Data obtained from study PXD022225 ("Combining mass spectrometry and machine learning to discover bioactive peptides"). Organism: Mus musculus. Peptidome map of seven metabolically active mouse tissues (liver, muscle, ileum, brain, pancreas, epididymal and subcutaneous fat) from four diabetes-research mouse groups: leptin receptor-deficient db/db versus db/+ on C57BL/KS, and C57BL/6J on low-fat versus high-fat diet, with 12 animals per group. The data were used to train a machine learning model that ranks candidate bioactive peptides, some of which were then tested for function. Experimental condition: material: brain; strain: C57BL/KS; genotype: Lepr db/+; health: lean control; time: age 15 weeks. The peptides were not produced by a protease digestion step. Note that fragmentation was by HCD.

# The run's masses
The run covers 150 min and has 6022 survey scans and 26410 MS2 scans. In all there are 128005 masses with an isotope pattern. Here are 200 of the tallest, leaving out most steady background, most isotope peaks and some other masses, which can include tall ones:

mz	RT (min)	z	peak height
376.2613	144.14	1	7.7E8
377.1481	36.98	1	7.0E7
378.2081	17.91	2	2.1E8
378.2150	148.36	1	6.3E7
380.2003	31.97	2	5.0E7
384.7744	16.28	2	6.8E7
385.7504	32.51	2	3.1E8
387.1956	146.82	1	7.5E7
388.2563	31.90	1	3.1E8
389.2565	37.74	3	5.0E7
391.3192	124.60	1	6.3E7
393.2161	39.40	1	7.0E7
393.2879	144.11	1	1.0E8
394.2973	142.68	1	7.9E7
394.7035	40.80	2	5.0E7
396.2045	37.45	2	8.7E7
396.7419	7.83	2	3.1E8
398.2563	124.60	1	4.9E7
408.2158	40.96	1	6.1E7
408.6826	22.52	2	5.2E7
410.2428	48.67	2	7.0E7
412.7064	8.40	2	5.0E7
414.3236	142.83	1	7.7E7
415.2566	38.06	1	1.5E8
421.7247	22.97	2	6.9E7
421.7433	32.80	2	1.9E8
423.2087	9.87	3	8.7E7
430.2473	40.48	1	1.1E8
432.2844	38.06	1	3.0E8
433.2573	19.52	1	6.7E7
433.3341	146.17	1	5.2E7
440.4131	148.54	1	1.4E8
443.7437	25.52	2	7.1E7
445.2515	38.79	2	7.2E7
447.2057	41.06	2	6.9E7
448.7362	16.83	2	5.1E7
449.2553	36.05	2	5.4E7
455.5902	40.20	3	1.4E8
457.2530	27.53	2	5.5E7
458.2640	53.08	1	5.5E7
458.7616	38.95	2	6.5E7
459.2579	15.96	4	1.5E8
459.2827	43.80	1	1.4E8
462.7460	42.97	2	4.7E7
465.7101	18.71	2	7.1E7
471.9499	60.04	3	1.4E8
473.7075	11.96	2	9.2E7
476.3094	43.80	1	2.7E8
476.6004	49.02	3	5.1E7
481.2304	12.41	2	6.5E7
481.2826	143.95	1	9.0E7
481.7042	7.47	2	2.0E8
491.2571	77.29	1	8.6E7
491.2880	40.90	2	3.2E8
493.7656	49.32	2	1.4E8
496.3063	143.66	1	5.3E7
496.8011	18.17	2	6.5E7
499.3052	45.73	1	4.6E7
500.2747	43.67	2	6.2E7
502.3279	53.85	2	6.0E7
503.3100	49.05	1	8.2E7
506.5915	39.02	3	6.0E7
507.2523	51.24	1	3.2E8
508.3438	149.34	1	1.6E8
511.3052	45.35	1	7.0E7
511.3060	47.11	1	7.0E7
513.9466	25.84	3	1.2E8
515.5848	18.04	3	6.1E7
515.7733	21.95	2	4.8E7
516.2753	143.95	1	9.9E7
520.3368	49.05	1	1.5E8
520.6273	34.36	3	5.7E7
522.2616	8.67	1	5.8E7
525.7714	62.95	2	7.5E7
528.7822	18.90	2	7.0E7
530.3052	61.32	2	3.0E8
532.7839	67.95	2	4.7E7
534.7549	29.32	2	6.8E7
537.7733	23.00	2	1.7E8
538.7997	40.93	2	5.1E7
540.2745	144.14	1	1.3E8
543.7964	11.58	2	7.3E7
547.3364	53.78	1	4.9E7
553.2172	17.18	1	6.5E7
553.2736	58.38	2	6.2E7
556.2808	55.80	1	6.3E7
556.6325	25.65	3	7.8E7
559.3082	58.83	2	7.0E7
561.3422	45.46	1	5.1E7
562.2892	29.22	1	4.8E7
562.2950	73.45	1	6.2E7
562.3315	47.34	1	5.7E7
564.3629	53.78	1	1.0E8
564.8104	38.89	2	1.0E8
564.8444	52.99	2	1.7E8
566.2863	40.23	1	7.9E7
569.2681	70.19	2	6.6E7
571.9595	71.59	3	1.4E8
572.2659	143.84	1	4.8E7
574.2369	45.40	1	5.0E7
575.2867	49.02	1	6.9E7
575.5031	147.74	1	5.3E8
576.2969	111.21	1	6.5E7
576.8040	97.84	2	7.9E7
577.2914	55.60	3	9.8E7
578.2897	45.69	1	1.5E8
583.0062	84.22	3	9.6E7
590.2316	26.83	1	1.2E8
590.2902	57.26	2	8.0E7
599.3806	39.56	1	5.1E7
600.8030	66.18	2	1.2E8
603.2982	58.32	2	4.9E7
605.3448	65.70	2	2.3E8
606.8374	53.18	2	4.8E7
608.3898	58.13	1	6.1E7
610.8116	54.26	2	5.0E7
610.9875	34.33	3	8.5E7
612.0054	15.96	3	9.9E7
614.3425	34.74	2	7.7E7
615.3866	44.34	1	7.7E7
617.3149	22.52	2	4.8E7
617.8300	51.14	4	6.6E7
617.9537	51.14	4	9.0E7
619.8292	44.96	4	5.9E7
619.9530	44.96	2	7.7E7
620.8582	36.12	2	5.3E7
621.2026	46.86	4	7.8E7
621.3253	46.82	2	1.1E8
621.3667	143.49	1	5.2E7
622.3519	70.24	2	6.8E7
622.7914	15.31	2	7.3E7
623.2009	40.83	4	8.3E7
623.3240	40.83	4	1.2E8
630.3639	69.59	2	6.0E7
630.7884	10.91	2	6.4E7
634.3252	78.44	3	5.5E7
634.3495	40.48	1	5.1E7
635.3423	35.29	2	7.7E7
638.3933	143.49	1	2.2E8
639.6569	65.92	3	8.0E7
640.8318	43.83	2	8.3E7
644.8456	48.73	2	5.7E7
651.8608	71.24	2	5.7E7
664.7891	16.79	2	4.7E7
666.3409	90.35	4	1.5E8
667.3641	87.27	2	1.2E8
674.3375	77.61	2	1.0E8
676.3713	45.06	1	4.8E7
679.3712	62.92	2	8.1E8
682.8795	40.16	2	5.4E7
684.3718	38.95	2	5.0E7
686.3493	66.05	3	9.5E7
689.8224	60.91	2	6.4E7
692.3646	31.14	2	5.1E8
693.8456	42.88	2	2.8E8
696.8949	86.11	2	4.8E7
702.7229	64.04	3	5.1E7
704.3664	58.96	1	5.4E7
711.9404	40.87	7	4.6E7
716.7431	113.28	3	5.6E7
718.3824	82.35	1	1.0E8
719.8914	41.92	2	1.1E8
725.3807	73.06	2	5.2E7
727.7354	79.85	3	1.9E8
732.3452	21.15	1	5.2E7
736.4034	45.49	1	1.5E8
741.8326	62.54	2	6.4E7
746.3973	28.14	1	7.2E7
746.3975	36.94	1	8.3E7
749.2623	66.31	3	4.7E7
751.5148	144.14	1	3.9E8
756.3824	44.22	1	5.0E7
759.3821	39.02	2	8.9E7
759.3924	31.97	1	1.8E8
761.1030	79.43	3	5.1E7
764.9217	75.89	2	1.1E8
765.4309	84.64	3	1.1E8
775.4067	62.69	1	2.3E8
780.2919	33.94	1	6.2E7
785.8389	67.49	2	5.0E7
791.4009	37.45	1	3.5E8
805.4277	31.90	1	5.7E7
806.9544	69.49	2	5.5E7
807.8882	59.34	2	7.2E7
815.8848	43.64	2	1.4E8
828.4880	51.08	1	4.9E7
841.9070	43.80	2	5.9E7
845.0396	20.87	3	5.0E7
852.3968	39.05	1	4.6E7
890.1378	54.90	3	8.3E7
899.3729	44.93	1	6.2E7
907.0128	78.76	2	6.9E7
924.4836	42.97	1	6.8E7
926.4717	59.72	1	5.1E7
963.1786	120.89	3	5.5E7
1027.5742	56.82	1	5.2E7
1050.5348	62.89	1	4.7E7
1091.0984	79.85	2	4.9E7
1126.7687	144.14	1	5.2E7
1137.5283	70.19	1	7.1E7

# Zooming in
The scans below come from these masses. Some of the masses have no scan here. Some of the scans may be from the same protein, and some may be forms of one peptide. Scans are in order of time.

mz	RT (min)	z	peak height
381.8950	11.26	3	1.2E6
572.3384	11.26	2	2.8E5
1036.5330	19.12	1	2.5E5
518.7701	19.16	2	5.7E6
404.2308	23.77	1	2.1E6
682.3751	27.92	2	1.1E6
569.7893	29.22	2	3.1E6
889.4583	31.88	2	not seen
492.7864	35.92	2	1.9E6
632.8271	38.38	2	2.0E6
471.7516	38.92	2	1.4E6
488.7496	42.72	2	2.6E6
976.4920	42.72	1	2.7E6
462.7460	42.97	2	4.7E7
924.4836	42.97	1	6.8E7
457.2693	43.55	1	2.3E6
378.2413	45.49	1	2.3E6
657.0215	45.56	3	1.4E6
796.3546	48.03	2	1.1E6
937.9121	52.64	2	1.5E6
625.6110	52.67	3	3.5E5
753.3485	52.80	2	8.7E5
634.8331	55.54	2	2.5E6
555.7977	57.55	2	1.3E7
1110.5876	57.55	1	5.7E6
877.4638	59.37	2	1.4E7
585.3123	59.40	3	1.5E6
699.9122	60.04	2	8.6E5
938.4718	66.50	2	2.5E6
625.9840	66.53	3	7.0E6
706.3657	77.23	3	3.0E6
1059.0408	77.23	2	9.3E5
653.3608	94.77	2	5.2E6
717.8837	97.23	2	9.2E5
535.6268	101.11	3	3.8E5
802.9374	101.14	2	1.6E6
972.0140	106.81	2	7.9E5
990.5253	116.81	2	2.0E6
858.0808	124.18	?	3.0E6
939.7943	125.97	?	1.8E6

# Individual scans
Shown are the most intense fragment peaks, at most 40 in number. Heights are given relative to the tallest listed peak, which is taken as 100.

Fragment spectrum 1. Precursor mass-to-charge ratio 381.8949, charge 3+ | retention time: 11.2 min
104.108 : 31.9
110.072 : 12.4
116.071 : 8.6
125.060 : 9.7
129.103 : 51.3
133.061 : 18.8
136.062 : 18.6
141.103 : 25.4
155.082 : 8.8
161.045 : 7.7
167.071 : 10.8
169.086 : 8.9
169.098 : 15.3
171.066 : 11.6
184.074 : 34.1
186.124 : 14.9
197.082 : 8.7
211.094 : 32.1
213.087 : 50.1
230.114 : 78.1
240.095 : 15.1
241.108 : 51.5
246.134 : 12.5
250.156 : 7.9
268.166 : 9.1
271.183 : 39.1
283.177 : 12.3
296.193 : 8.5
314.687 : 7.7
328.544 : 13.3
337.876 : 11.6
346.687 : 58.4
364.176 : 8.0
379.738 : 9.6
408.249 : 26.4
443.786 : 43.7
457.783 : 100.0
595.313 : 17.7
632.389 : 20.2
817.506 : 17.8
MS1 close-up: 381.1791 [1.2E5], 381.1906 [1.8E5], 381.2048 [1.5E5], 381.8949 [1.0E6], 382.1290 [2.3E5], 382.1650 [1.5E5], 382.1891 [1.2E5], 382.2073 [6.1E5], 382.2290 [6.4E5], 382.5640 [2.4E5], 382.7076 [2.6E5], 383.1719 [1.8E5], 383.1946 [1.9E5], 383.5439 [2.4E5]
Likeliest peptide: PGKPKHLGVPN (very high)
Peak identities: immonium H (110.072), y_1 (133.061), b_2 (155.082), y_2-NH3 (213.087), y_2 (230.114), b_3 (283.177), b_7++ (379.738), b_8++ (408.249), b_9++ (457.783), PKHLGV internal (632.389)

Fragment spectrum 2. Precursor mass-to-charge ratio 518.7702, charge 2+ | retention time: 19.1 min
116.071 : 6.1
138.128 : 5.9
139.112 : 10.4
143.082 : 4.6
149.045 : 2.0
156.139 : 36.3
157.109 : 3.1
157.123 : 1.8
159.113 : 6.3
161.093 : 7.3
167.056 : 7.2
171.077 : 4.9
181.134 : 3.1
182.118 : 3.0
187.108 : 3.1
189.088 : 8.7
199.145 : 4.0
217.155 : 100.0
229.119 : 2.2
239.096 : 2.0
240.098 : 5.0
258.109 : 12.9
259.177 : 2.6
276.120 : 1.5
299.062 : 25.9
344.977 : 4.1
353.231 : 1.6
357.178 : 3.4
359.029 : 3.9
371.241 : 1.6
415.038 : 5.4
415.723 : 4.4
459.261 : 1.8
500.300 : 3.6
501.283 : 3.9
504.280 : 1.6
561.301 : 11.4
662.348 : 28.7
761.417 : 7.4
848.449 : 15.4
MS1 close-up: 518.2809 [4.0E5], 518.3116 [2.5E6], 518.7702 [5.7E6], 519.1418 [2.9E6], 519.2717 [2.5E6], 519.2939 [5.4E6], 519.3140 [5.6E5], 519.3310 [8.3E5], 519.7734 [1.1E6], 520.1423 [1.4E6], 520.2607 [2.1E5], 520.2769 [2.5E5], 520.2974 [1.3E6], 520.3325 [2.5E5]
Likeliest peptide: STSVTGSREI (very high)
Peak identities: a_2 (161.093), b_2-H2O (171.077), b_2 (189.088), b_3-H2O (258.109), b_3 (276.120), b_4-H2O (357.178), y_8-H2O++ (415.723), y_4 (504.280), y_5 (561.301), y_6 (662.348), y_7 (761.417), y_8 (848.449)

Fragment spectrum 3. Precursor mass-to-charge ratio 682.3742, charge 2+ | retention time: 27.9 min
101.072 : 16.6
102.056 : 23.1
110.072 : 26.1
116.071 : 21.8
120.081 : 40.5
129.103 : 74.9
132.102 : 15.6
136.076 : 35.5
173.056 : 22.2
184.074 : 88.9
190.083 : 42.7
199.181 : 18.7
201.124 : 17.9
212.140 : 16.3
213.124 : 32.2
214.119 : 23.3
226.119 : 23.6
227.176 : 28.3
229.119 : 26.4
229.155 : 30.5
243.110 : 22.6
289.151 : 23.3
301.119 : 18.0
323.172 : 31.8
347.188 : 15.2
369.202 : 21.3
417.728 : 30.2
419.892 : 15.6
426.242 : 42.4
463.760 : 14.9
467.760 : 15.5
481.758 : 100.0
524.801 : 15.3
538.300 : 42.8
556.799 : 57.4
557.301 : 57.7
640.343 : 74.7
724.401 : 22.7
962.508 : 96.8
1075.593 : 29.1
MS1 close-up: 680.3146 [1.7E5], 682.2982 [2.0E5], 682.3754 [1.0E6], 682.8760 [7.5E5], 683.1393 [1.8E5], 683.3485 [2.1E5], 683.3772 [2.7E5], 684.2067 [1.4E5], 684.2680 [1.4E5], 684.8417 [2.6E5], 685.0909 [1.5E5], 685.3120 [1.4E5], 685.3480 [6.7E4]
Likeliest peptide: AGNPKATPPQIVNG (very high)
Peak identities: a_2 (101.072), y_2-NH3 (173.056), y_2 (190.083), b_3 (243.110), y_3 (289.151), PPQ internal (323.172), b_8++ (369.202), b_9++ (417.728), b_10++ (481.758), b_11++ (538.300), b_7 (640.343), y_7 (724.401), b_10 (962.508), b_11 (1075.593)

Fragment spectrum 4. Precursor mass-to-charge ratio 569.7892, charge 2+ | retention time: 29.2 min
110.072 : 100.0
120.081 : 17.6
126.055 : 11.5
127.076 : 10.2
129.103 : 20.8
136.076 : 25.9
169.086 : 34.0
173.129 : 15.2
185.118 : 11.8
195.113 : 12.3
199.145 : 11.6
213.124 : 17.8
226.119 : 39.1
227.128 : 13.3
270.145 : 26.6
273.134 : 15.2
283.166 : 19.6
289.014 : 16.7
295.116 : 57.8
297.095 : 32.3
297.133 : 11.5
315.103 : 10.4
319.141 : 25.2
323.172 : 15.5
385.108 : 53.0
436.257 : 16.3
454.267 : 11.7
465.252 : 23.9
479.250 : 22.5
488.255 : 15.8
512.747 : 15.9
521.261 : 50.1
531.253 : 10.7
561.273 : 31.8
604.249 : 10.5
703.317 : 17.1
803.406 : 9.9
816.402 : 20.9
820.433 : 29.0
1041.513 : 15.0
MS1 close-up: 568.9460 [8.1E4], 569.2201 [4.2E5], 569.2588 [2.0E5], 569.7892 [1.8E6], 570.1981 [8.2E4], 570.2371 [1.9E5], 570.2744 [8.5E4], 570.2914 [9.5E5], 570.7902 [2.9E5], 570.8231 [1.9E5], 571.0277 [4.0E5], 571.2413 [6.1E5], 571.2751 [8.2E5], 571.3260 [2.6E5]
Likeliest peptide: PPQIVNGNHY (very high)
Peak identities: immonium H (110.072), immonium Y (136.076), b_2 (195.113), PQ internal (226.119), y_2 (319.141), b_3 (323.172), b_4 (436.257), b_9++ (479.250), y_9-NH3++ (512.747), y_9++ (521.261), precursor-NH3++ (561.273), y_5 (604.249), y_6 (703.317), b_8-NH3 (803.406), y_7 (816.402), b_8 (820.433), y_9 (1041.513)

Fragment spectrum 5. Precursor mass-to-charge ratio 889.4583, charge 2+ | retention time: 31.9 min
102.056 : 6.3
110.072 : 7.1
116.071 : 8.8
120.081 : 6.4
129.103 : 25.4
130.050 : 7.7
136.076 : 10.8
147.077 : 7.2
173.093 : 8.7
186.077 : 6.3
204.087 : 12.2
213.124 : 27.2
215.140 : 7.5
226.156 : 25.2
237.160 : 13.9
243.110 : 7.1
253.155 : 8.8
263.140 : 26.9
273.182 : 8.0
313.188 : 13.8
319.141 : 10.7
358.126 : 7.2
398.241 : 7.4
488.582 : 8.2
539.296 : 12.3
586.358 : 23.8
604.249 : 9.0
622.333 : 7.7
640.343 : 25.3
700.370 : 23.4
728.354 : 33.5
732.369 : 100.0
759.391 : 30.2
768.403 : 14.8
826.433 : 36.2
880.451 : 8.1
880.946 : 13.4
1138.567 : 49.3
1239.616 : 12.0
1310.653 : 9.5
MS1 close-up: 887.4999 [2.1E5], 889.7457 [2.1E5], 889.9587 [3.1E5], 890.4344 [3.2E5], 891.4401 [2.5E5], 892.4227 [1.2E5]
Relative to scan 3, the neutral mass is about 414.17 Da heavier. The peaks in common include that scan's b_3 and b_7. Moved by the same mass: that scan's y_2 to 604.249 (y_5 here), y_7 to 1138.567 (y_10 here).
Likeliest peptide: AGNPKATPPQIVNGNHY (high)
Peak identities: immonium H (110.072), immonium Y (136.076), b_3 (243.110), y_2 (319.141), PKAT internal (398.241), b_6 (539.296), y_5 (604.249), b_7-H2O (622.333), b_7 (640.343), y_14++ (768.403), precursor-H2O++ (880.451), precursor-NH3++ (880.946), y_10 (1138.567), y_11 (1239.616), y_12 (1310.653)

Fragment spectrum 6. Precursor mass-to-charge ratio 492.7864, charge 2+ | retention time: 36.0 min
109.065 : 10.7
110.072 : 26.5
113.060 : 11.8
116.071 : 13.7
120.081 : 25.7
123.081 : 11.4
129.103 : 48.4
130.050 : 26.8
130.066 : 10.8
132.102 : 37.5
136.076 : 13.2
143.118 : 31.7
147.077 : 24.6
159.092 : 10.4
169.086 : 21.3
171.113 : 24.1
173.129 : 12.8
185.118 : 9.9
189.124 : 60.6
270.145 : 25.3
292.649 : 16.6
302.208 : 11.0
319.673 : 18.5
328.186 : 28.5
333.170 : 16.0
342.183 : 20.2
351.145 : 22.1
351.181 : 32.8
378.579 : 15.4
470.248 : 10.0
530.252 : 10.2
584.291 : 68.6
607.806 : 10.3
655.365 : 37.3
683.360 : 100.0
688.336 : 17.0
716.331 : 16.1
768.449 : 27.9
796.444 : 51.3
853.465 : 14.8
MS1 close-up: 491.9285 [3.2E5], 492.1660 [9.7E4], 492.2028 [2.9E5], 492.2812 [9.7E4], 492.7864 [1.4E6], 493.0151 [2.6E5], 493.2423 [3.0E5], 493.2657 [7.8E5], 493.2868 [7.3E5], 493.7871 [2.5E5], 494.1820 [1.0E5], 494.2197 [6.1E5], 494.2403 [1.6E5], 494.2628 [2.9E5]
Likeliest peptide: RQGQNVIGL (very high)
Peak identities: y_1 (132.102), y_2-H2O (171.113), y_2 (189.124), b_5++ (292.649), y_3 (302.208), b_4 (470.248), b_5 (584.291), a_6 (655.365), b_6 (683.360), a_7 (768.449), b_7 (796.444), b_8 (853.465)

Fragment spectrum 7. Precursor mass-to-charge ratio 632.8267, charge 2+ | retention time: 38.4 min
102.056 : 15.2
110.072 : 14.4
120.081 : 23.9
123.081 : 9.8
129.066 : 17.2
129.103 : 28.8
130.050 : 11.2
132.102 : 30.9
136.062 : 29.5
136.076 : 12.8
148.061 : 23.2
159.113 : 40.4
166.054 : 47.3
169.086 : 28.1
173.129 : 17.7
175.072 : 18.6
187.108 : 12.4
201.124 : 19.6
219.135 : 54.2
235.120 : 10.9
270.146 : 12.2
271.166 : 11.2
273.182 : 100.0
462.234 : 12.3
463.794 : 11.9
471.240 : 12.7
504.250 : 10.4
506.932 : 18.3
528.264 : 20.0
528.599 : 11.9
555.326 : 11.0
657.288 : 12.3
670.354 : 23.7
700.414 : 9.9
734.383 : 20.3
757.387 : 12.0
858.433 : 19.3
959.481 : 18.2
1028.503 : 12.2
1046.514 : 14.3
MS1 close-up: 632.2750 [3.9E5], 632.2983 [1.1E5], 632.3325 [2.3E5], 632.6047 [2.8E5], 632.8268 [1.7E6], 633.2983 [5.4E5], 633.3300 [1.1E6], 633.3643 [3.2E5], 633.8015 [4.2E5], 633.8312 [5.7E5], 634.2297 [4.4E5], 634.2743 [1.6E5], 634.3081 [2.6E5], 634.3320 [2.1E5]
Likeliest peptide: GREVLDSTTSSL (very high)
Peak identities: immonium E (102.056), y_1 (132.102), y_2-H2O (201.124), y_2 (219.135), b_9-H2O++ (471.240), b_5 (555.326), b_6 (670.354), b_7 (757.387), b_8 (858.433), b_9 (959.481), b_10-H2O (1028.503), b_10 (1046.514)

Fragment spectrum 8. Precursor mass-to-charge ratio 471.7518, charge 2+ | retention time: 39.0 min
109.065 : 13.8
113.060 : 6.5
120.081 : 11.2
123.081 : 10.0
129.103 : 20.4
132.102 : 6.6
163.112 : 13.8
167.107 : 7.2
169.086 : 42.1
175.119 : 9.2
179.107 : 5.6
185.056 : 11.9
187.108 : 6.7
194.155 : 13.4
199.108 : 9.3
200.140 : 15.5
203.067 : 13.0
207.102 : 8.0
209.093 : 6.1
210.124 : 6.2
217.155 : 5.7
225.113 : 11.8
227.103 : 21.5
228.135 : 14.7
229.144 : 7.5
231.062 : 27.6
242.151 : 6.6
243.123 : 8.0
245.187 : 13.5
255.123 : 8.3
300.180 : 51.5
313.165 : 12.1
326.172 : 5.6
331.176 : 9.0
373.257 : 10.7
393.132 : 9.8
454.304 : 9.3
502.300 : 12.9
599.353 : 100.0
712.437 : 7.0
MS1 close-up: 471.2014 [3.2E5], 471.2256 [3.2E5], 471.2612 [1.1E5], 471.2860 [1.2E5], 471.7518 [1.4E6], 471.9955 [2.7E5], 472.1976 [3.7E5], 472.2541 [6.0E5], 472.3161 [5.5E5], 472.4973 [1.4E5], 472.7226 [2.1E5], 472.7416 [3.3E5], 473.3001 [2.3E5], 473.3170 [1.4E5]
Likeliest peptide: DDLPEVVR (very high)
Peak identities: y_1 (175.119), a_2 (203.067), b_2 (231.062), y_5++ (300.180), DLP internal (326.172), y_3 (373.257), y_4 (502.300), y_5 (599.353), y_6 (712.437)

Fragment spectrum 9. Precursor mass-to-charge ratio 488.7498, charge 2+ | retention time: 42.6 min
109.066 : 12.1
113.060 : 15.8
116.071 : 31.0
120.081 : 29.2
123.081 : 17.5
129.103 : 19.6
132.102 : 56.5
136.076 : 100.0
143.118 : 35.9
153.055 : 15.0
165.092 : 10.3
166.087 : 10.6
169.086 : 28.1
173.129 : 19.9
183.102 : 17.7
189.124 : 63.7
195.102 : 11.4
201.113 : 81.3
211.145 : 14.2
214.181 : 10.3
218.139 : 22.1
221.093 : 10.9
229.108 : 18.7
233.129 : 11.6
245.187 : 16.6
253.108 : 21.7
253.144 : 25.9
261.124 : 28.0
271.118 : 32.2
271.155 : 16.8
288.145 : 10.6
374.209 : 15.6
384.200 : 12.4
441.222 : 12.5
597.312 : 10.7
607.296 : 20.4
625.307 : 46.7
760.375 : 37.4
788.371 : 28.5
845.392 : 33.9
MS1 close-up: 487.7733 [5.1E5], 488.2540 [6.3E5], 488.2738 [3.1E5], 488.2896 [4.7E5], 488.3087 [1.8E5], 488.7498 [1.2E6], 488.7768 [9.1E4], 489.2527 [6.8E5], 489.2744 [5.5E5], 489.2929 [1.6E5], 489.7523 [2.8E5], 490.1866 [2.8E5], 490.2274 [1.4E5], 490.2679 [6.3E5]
Likeliest peptide: [Acetyl]-ANRGPSYGL (very high)
Peak identities: y_1 (132.102), immonium Y (136.076), y_2 (189.124), b_5-NH3++ (261.124), b_3 (384.200), b_4 (441.222), a_6 (597.312), b_6-H2O (607.296), b_6 (625.307), a_7 (760.375), b_7 (788.371), b_8 (845.392)

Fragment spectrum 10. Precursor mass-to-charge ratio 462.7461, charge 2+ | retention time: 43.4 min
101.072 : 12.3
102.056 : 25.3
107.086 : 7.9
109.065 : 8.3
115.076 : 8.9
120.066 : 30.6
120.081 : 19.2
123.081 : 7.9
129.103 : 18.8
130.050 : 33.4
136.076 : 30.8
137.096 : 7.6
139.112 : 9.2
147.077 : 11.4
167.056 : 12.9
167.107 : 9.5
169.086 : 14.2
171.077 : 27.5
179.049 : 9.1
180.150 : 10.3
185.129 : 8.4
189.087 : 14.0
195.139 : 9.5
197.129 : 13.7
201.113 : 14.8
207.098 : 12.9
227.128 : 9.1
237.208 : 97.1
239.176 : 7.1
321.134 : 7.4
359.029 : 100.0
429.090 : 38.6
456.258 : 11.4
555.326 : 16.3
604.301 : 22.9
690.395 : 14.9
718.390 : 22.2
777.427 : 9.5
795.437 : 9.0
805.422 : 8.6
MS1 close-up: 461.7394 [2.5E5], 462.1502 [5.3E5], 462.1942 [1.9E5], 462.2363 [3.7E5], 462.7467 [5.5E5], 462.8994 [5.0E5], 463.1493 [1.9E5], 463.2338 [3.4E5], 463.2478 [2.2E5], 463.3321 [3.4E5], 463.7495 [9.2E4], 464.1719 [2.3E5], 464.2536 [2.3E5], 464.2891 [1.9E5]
Likeliest peptide: [Acetyl]-SGLRVYST (very high)
Peak identities: a_1 (102.056), y_1 (120.066), b_1 (130.050), immonium Y (136.076), y_2-H2O (189.087), y_2 (207.098), b_4 (456.258), b_5 (555.326), a_6 (690.395), b_6 (718.390), y_7-H2O (777.427), y_7 (795.437), b_7 (805.422)

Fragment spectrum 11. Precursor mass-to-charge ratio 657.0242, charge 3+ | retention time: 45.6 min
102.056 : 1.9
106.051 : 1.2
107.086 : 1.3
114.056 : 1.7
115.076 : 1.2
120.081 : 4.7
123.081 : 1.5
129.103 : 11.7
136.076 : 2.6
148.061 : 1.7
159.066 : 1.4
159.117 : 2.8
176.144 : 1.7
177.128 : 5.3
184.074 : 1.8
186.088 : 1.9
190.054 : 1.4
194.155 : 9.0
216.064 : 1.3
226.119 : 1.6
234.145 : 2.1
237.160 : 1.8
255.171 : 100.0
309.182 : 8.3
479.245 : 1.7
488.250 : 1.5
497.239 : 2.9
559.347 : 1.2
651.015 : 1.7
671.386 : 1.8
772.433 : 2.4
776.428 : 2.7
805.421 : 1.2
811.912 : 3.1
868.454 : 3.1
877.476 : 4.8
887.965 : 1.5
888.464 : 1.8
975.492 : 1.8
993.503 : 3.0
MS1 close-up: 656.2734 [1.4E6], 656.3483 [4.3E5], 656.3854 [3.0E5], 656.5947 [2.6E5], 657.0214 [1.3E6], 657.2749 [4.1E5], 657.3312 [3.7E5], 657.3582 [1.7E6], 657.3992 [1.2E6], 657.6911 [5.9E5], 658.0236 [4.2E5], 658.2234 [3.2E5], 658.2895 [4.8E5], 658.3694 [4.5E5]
Likeliest peptide: [Acetyl]-SGLRVYSTSVTGSREIKS (high)
Peak identities: a_1 (102.056), y_1 (106.051), immonium Y (136.076), y_2 (234.145), b_9-H2O++ (488.250), precursor-H2O+++ (651.015), y_7 (776.428), b_7 (805.421), b_15++ (811.912), b_16++ (868.454), y_8 (877.476), b_8-H2O (888.464), b_9-H2O (975.492), b_9 (993.503)

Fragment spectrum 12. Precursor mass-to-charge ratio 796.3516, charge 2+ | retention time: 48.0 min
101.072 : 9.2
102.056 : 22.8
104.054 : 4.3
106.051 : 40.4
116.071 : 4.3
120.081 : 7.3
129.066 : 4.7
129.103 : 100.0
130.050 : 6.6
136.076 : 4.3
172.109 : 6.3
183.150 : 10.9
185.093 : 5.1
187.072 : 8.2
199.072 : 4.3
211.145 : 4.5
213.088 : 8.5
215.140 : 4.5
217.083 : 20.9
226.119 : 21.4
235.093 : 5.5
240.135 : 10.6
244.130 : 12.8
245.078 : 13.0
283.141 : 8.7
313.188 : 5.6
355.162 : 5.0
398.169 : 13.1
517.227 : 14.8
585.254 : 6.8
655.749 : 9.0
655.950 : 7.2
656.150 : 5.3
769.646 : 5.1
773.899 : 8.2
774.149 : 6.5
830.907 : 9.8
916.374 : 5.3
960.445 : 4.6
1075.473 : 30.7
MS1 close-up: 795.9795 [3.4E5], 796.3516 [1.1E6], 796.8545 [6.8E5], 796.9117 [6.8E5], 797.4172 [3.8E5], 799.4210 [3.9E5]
Likeliest peptide: DELPRSDFDPGQDT (high)
Peak identities: immonium Q (101.072), y_1-H2O (102.056), immonium F (120.081), a_2 (217.083), y_2 (235.093), b_2 (245.078), PGQ internal (283.141), DPGQ internal (398.169), y_5 (517.227), b_8 (960.445), b_9 (1075.473)

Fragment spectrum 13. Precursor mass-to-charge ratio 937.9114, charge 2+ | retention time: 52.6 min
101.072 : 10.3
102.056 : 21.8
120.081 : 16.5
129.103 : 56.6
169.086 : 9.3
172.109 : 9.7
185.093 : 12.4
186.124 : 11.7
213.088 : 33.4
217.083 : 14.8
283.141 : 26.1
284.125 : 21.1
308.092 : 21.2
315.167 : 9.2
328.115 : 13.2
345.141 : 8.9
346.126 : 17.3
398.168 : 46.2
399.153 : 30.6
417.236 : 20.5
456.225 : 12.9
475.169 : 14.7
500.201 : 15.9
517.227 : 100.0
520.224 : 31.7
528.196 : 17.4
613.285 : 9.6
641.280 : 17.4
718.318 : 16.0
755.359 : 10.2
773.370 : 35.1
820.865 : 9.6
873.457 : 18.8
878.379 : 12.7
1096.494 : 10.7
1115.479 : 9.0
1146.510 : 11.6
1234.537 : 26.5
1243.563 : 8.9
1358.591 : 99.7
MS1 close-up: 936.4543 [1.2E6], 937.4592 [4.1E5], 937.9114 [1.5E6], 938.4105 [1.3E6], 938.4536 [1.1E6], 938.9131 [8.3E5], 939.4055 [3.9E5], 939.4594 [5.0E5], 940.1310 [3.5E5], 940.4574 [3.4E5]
Against scan 12, the neutral mass is about 283.12 Da heavier. The peaks in common include that scan's y_5. Moved by the same mass: scan 12's b_2 to 528.196 (b_5 here), b_8 to 1243.563 (b_11 here), b_9 to 1358.591 (b_12 here).
Likeliest peptide: PDADELPRSDFDPGQDT (very high)
Peak identities: immonium Q (101.072), y_1-H2O (102.056), immonium F (120.081), a_2 (185.093), b_2 (213.088), y_2-H2O (217.083), PGQ internal (283.141), b_3 (284.125), y_3-H2O (345.141), y_3-NH3 (346.126), DPGQ internal (398.168), b_4 (399.153), y_5-NH3 (500.201), y_5 (517.227), b_5 (528.196), b_11-H2O++ (613.285), b_6 (641.280), PRSDFD internal (718.318), b_15++ (820.865), b_16++ (878.379), b_10 (1096.494), y_11 (1234.537), b_11 (1243.563), b_12 (1358.591)

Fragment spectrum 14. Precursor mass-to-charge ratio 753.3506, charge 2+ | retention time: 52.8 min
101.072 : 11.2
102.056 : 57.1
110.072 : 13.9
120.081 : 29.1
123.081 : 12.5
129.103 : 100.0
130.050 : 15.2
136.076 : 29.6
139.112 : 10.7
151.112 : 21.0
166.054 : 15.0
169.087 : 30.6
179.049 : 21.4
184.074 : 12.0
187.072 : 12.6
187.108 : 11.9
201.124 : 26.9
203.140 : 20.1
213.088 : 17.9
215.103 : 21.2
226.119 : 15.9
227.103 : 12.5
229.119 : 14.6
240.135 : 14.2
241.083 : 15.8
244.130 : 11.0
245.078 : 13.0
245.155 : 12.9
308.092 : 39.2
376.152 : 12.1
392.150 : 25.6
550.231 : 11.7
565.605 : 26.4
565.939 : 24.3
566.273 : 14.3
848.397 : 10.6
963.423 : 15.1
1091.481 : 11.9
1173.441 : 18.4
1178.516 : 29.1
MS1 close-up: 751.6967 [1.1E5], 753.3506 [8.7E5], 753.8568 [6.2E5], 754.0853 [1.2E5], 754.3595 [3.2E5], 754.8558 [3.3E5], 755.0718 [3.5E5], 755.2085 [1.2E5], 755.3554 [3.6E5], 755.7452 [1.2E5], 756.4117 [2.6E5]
Likeliest peptide: VDISQDNALRDEM (high)
Peak identities: immonium Q (101.072), immonium E (102.056), a_2 (187.108), b_2 (215.103), y_4 (550.231), y_7 (848.397), y_8 (963.423), y_9 (1091.481), y_10 (1178.516)

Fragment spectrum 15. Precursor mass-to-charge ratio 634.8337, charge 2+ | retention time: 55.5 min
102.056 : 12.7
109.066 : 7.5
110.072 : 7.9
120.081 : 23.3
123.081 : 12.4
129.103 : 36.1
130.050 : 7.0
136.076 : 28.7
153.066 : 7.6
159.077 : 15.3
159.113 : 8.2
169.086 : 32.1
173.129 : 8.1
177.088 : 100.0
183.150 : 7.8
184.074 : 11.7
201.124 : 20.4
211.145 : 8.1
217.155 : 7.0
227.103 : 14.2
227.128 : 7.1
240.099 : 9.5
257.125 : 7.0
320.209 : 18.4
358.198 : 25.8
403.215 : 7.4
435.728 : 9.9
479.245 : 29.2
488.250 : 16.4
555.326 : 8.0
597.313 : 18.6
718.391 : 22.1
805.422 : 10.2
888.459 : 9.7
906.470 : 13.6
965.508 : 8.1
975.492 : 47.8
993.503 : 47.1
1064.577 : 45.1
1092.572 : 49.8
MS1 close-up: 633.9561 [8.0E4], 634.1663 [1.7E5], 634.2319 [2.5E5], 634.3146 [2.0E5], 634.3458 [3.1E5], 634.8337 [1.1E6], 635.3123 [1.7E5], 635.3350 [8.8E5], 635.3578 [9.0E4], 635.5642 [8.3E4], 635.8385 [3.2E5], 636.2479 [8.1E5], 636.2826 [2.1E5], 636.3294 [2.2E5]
Relative to scan 10, this peptide measures about 344.18 Da heavier. Shared peaks include that scan's b_1, b_5, b_6 and b_7.
Likeliest peptide: [Acetyl]-SGLRVYSTSVTG (very high)
Peak identities: a_1 (102.056), b_1 (130.050), immonium Y (136.076), a_2 (159.077), VT-CO internal (173.129), y_2 (177.088), VT internal (201.124), b_7++ (403.215), b_9-H2O++ (488.250), b_5 (555.326), b_11++ (597.313), b_6 (718.391), b_7 (805.422), b_8-H2O (888.459), b_8 (906.470), a_9 (965.508), b_9-H2O (975.492), b_9 (993.503), y_10-H2O (1064.577), b_10 (1092.572)

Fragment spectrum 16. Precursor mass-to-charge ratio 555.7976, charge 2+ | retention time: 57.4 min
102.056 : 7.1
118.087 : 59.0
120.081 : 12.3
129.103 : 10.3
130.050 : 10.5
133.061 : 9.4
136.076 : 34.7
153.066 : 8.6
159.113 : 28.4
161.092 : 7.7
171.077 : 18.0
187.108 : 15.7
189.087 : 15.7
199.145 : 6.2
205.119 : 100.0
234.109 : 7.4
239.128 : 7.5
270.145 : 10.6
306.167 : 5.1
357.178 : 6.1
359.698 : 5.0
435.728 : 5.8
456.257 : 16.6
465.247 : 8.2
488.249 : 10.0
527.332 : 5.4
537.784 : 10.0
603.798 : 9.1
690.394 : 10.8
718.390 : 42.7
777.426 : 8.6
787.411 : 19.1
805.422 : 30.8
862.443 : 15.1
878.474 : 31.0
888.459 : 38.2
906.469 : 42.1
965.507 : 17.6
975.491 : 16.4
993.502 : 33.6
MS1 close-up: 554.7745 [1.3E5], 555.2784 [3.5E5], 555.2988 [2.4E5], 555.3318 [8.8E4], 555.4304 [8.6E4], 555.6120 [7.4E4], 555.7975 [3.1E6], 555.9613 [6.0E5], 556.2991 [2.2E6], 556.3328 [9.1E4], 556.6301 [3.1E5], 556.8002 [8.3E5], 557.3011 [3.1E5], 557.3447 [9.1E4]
Compared with scan 15, this peptide measures about 158.07 Da lighter. The peaks in common include scan 15's b_1, b_6, b_7, b_8 and b_9.
Likeliest peptide: [Acetyl]-SGLRVYSTSV (very high)
Peak identities: a_1 (102.056), y_1 (118.087), b_1 (130.050), immonium Y (136.076), ST-CO internal (161.092), ST-H2O internal (171.077), y_2-H2O (187.108), ST internal (189.087), y_2 (205.119), y_3 (306.167), b_6++ (359.698), b_4 (456.257), b_9-H2O++ (488.249), a_6 (690.394), b_6 (718.390), a_7 (777.426), b_7-H2O (787.411), b_7 (805.422), a_8 (878.474), b_8-H2O (888.459), b_8 (906.469), a_9 (965.507), b_9-H2O (975.491), b_9 (993.502)

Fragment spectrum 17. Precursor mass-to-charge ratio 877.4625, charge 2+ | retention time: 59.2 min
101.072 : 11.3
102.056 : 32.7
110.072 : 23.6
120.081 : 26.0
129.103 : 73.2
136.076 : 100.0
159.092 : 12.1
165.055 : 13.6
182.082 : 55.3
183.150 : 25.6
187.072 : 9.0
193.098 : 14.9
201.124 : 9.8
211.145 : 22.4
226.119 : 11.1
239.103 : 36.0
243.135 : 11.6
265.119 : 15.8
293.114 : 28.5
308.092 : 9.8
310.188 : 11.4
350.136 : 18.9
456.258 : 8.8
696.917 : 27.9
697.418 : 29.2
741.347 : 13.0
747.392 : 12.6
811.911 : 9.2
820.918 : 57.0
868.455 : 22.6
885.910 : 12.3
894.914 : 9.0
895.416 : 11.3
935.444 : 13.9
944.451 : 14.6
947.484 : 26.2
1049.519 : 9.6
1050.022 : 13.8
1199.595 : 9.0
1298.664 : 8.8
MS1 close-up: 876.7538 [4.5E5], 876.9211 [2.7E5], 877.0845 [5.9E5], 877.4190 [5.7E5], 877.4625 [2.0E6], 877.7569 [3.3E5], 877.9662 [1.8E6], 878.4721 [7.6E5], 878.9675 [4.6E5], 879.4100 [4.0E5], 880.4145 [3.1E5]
Likeliest peptide: [Acetyl]-SGLRVYSTSVTGSREI (high)
Peak identities: a_1 (102.056), immonium Y (136.076), b_2 (187.072), y_2-H2O (243.135), b_4 (456.258), b_14++ (747.392), b_15++ (811.911), precursor-H2O++ (868.455), y_11 (1199.595), y_12 (1298.664)

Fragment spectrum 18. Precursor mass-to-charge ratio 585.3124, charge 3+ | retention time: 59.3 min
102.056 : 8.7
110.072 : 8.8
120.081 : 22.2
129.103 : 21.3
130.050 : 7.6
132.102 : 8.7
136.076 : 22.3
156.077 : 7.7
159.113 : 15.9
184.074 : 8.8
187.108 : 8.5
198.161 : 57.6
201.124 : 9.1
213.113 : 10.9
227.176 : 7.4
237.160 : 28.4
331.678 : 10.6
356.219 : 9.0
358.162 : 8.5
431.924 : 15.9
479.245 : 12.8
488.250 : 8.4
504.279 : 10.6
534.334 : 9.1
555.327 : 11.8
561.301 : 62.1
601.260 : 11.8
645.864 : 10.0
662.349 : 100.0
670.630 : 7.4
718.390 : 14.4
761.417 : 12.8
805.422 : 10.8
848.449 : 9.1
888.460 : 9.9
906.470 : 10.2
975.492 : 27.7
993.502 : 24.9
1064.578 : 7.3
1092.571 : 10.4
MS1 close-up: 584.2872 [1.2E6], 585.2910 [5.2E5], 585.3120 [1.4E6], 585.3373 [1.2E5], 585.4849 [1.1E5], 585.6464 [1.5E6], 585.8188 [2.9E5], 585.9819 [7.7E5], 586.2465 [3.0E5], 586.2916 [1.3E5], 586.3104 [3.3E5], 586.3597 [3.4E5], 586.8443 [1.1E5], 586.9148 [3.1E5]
Relative to scan 11, this peptide measures about 215.14 Da lighter. Recurring here: that scan's b_7 and b_9. Moved by the same mass: that scan's y_7 to 561.301 (y_5 here), y_8 to 662.349 (y_6 here).
Likeliest peptide: [Acetyl]-SGLRVYSTSVTGSREI (very high)
Peak identities: a_1 (102.056), b_1 (130.050), y_1 (132.102), immonium Y (136.076), SV-CO internal (159.113), SV internal (187.108), VT internal (201.124), y_6++ (331.678), b_9-H2O++ (488.250), y_4 (504.279), b_5 (555.327), y_5 (561.301), y_6 (662.349), b_6 (718.390), y_7 (761.417), b_7 (805.422), y_8 (848.449), b_8-H2O (888.460), b_8 (906.470), b_9-H2O (975.492), b_9 (993.502), a_10 (1064.578), b_10 (1092.571)

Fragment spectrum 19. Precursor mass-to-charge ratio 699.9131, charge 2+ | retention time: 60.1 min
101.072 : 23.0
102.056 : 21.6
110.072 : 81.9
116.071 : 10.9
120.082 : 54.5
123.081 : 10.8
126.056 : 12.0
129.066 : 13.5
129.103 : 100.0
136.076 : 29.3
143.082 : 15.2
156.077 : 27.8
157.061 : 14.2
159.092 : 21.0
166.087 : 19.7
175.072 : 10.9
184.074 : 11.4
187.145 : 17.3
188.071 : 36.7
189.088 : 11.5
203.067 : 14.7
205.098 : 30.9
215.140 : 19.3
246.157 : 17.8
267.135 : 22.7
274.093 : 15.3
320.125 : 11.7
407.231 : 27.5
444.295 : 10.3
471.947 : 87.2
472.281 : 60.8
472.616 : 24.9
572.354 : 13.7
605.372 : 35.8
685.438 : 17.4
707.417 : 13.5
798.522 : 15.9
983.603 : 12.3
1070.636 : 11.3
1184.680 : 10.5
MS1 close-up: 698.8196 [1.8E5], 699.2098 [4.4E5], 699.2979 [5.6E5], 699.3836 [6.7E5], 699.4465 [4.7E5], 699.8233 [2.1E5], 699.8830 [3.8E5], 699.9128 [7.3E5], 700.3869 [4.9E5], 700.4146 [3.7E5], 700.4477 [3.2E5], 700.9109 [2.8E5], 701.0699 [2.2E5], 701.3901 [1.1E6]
Likeliest peptide: LTNSGQLLQVVRA (high)
Peak identities: immonium Q (101.072), a_2 (187.145), b_2 (215.140), y_2 (246.157), y_4 (444.295), y_5 (572.354), y_6 (685.438), y_7 (798.522), y_9 (983.603), y_10 (1070.636), y_11 (1184.680)

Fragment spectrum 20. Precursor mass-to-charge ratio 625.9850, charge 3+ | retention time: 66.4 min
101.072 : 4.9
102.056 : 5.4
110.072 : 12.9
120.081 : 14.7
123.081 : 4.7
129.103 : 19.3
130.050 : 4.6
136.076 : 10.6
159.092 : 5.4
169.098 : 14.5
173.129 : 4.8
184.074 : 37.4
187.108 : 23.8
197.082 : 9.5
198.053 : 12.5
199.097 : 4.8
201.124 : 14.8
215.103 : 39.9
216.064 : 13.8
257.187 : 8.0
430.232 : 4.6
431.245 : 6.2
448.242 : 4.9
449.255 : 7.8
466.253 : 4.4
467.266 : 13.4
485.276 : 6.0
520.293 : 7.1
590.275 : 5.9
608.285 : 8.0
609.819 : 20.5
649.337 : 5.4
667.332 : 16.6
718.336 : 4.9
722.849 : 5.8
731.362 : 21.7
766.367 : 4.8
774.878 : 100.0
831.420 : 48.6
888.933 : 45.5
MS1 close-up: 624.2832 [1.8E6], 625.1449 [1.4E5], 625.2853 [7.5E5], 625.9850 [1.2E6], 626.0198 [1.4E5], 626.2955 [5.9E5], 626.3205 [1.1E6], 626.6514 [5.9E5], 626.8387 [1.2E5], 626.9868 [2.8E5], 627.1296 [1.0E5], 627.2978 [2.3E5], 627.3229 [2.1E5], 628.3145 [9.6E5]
Likeliest peptide: VDISQDNALRDEMRTL (very high)
Peak identities: immonium Q (101.072), immonium E (102.056), IS-CO internal (173.129), a_2 (187.108), IS internal (201.124), b_2 (215.103), y_4 (520.293), y_10++ (609.819), y_5 (649.337), y_11++ (667.332), y_12-NH3++ (722.849), y_12++ (731.362), y_13-NH3++ (766.367), y_13++ (774.878), y_14++ (831.420), y_15++ (888.933)

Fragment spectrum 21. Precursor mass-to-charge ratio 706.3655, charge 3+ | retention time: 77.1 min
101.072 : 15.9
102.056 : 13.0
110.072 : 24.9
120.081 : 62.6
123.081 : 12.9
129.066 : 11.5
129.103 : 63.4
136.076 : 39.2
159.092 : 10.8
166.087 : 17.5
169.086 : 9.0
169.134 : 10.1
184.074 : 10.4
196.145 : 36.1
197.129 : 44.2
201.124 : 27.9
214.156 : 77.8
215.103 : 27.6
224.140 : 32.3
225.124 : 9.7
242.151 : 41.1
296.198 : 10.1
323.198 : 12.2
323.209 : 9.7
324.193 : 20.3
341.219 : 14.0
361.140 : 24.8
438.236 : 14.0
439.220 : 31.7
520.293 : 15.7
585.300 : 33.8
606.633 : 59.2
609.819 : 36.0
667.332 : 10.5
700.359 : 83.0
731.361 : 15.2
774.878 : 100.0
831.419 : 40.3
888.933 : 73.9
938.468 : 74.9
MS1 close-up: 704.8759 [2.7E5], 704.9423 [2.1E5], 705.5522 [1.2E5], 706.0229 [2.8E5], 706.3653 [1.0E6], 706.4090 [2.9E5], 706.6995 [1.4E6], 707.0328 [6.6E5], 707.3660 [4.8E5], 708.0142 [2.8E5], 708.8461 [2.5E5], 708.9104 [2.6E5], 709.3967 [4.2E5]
Compared with scan 20, the neutral mass is about 241.14 Da heavier. Shared peaks include scan 20's y_4, y_10++, y_11++, y_12++, y_13++, y_14++ and y_15++.
Likeliest peptide: QLVDISQDNALRDEMRTL (high)
Peak identities: a_1 (101.072), immonium E (102.056), IS internal (201.124), a_2 (214.156), VD internal (215.103), b_2-H2O (224.140), b_2-NH3 (225.124), b_2 (242.151), b_3-H2O (323.209), b_3-NH3 (324.193), b_3 (341.219), b_4-H2O (438.236), b_4-NH3 (439.220), y_4 (520.293), y_10++ (609.819), y_11++ (667.332), precursor-H2O+++ (700.359), y_12++ (731.361), y_13++ (774.878), y_14++ (831.419), y_15++ (888.933), y_16++ (938.468)

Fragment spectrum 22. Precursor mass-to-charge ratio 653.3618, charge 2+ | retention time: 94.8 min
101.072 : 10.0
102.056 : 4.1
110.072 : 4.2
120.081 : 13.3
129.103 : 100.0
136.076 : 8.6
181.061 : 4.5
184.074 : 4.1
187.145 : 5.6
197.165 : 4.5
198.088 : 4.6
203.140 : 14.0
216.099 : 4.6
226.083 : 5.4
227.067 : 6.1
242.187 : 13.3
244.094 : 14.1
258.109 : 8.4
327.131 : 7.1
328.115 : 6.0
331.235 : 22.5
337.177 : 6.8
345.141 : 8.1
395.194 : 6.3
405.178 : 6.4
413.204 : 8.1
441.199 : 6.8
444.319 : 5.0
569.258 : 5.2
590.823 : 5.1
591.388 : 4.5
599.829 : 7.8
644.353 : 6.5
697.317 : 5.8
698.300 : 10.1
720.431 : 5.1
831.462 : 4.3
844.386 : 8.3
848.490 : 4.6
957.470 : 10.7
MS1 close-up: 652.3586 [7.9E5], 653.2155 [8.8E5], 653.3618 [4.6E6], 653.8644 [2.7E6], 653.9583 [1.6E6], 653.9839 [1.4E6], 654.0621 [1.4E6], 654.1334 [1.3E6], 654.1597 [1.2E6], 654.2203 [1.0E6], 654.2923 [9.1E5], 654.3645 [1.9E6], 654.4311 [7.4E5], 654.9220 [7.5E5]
Likeliest peptide: QDTLQEFLKLA (very high)
Peak identities: a_1 (101.072), immonium E (102.056), immonium F (120.081), y_2 (203.140), a_2 (216.099), b_2-H2O (226.083), b_2-NH3 (227.067), LK internal (242.187), b_2 (244.094), QE internal (258.109), b_3-H2O (327.131), b_3-NH3 (328.115), y_3 (331.235), b_3 (345.141), QEF internal (405.178), b_4-NH3 (441.199), y_4 (444.319), b_5-NH3 (569.258), y_5 (591.388), b_10-H2O++ (599.829), precursor-H2O++ (644.353), b_6-H2O (697.317), b_6-NH3 (698.300), y_6 (720.431), y_7-NH3 (831.462), b_7-H2O (844.386), y_7 (848.490), b_8-H2O (957.470)

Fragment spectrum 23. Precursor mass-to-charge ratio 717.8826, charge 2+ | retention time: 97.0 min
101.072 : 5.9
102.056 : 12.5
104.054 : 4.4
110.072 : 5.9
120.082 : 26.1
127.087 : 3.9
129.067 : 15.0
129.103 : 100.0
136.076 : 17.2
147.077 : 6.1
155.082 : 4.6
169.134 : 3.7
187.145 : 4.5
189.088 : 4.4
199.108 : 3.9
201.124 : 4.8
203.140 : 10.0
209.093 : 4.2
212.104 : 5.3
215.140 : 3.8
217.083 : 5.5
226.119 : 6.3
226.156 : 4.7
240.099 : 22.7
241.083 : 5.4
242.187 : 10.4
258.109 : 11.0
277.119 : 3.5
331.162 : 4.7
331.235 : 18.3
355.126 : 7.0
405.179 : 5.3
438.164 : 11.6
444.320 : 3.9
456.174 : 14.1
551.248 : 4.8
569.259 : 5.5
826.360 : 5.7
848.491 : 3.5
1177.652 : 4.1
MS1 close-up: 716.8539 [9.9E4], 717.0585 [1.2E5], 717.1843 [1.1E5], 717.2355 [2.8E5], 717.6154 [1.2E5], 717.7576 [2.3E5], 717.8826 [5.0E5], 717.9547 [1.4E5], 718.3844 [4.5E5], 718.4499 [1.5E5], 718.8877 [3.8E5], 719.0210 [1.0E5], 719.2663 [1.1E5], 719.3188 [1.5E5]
Against scan 22, the neutral mass is about 129.04 Da heavier. The peaks in common include that scan's y_2, y_3, y_4 and y_7.
Likeliest peptide: EQDTLQEFLKLA (high)
Peak identities: immonium Q (101.072), a_1 (102.056), immonium F (120.082), y_2 (203.140), b_2-H2O (240.099), b_2-NH3 (241.083), b_2 (258.109), y_3 (331.235), b_3-H2O (355.126), QEF internal (405.179), y_4 (444.320), b_4-H2O (456.174), b_5-H2O (569.259), b_7-H2O (826.360), y_7 (848.491), y_10 (1177.652)

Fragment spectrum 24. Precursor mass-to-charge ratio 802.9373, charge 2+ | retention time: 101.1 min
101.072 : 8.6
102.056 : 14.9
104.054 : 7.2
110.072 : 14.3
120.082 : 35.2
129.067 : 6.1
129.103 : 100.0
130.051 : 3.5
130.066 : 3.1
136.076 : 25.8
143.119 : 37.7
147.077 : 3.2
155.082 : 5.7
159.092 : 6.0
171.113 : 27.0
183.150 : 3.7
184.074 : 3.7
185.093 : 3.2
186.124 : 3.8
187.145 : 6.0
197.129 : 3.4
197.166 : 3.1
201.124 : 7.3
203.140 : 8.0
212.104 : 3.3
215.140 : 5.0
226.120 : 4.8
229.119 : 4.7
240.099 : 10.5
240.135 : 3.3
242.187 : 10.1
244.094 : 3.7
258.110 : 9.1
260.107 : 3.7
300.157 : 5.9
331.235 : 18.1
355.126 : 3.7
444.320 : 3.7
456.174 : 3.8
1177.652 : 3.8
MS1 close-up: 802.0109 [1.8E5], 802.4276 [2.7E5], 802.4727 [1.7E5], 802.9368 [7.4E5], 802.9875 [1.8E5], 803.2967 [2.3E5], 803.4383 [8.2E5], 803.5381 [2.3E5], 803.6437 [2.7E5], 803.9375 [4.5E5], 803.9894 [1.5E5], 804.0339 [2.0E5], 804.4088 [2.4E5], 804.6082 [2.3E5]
Compared with scan 23, the neutral mass is about 170.11 Da heavier. Shared peaks include that scan's y_2, y_3, y_4 and y_10.
Likeliest peptide: AVEQDTLQEFLKLA (high)
Peak identities: immonium Q (101.072), immonium E (102.056), immonium F (120.082), a_2 (143.119), b_2 (171.113), y_2 (203.140), b_3 (300.157), y_3 (331.235), y_4 (444.320), y_10 (1177.652)

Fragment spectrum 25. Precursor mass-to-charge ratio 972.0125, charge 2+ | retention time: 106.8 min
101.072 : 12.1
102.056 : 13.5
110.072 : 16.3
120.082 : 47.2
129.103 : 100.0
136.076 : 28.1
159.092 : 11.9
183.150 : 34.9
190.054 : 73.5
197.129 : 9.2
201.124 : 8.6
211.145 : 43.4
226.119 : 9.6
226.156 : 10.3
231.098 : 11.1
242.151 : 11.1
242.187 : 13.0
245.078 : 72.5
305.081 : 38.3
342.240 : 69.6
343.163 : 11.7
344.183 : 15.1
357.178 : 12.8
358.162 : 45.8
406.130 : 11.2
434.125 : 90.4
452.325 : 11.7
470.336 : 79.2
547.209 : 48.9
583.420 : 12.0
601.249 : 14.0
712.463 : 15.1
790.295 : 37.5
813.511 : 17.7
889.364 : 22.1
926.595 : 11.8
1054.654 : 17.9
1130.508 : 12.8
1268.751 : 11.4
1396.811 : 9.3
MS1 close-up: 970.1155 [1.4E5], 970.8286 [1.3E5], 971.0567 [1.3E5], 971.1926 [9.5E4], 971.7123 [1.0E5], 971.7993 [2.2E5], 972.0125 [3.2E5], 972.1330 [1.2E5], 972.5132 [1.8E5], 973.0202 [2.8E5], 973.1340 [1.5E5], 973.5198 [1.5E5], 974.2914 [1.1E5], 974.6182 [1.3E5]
Likeliest peptide: [Acetyl]-M[Oxidation]DELQDVQLTEIKPLL (very high)
Peak identities: immonium Q (101.072), immonium E (102.056), PL-CO internal (183.150), b_1 (190.054), PL internal (211.145), KP internal (226.156), TE internal (231.098), LQ internal (242.151), IK internal (242.187), DE internal (245.078), b_2 (305.081), y_3 (342.240), QDV internal (343.163), LTE internal (344.183), LQD internal (357.178), DEL internal (358.162), a_3 (406.130), b_3 (434.125), y_4-H2O (452.325), y_4 (470.336), b_4 (547.209), y_5 (583.420), y_6 (712.463), b_6 (790.295), y_7 (813.511), b_7 (889.364), y_8 (926.595), y_9 (1054.654), b_9 (1130.508), y_11 (1268.751), y_12 (1396.811)

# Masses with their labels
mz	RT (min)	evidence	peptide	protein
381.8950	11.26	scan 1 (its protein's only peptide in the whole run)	PGKPKHLGVPN	Rgs14 (rests on one peptide)
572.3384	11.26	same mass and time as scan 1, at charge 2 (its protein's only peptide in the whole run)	PGKPKHLGVPN	Rgs14 (rests on one peptide)
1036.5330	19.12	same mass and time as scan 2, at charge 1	STSVTGSREI	Sh3bgrl3
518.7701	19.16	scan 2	STSVTGSREI	Sh3bgrl3
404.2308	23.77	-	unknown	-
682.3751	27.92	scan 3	AGNPKATPPQIVNG	Sh3bgrl3
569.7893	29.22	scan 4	PPQIVNGNHY	Sh3bgrl3
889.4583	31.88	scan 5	AGNPKATPPQIVNGNHY	Sh3bgrl3
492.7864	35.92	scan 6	RQGQNVIGL	Tagln3
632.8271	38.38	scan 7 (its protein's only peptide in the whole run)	GREVLDSTTSSL	Grm3 (rests on one peptide)
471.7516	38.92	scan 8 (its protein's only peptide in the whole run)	DDLPEVVR	Bdh1 (rests on one peptide)
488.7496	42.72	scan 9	[Acetyl]-ANRGPSYGL	Tagln3 (or a close relative)
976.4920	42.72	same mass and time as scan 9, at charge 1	[Acetyl]-ANRGPSYGL	Tagln3 (or a close relative)
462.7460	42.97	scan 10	[Acetyl]-SGLRVYST	Sh3bgrl3
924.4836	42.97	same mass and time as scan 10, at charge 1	[Acetyl]-SGLRVYST	Sh3bgrl3
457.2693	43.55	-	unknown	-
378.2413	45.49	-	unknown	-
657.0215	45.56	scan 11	[Acetyl]-SGLRVYSTSVTGSREIKS	Sh3bgrl3
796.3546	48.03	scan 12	DELPRSDFDPGQDT	Aco2
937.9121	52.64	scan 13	PDADELPRSDFDPGQDT	Aco2
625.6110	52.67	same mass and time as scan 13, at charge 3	PDADELPRSDFDPGQDT	Aco2
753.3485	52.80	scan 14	VDISQDNALRDEM	Sh3bgrl3
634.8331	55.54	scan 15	[Acetyl]-SGLRVYSTSVTG	Sh3bgrl3
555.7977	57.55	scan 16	[Acetyl]-SGLRVYSTSV	Sh3bgrl3
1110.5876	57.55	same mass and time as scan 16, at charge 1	[Acetyl]-SGLRVYSTSV	Sh3bgrl3
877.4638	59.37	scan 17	[Acetyl]-SGLRVYSTSVTGSREI	Sh3bgrl3
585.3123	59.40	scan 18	[Acetyl]-SGLRVYSTSVTGSREI	Sh3bgrl3
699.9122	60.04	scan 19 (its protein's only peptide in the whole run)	LTNSGQLLQVVRA	Gtf2a1 (rests on one peptide)
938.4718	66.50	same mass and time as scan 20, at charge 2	VDISQDNALRDEMRTL	Sh3bgrl3
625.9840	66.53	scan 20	VDISQDNALRDEMRTL	Sh3bgrl3
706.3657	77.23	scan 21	QLVDISQDNALRDEMRTL	Sh3bgrl3
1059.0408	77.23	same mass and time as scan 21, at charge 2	QLVDISQDNALRDEMRTL	Sh3bgrl3
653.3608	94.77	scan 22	QDTLQEFLKLA	Sh3bgrl3
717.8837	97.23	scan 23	EQDTLQEFLKLA	Sh3bgrl3
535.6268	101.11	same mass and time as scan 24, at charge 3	AVEQDTLQEFLKLA	Sh3bgrl3
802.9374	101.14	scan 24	AVEQDTLQEFLKLA	Sh3bgrl3
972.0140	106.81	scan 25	[Acetyl]-M[Oxidation]DELQDVQLTEIKPLL	Ndrg3
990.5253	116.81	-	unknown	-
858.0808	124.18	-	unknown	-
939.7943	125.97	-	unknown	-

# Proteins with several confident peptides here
- Scans 2, 3, 4, 5, 10, 11, 14, 15, 16, 17, 18, 20, 21, 22, 23 and 24: 15 peptides of SH3 domain-binding glutamic acid-rich-like protein 3 (Sh3bgrl3, Q91VW3). These scans cover residues 2-19, 36-70 and 80-93 of its 93 residues.
- Scans 6 and 9: 2 peptides of Transgelin-3 (Tagln3, Q9R1Q8). These scans cover residues 2-10 and 168-176 of its 199 residues. 1 of the peptides could also come from a close relative.
- Scans 12 and 13: 2 peptides of Aconitate hydratase, mitochondrial (Aco2, Q99KI0). These scans cover residues 527-543 of its 780 residues.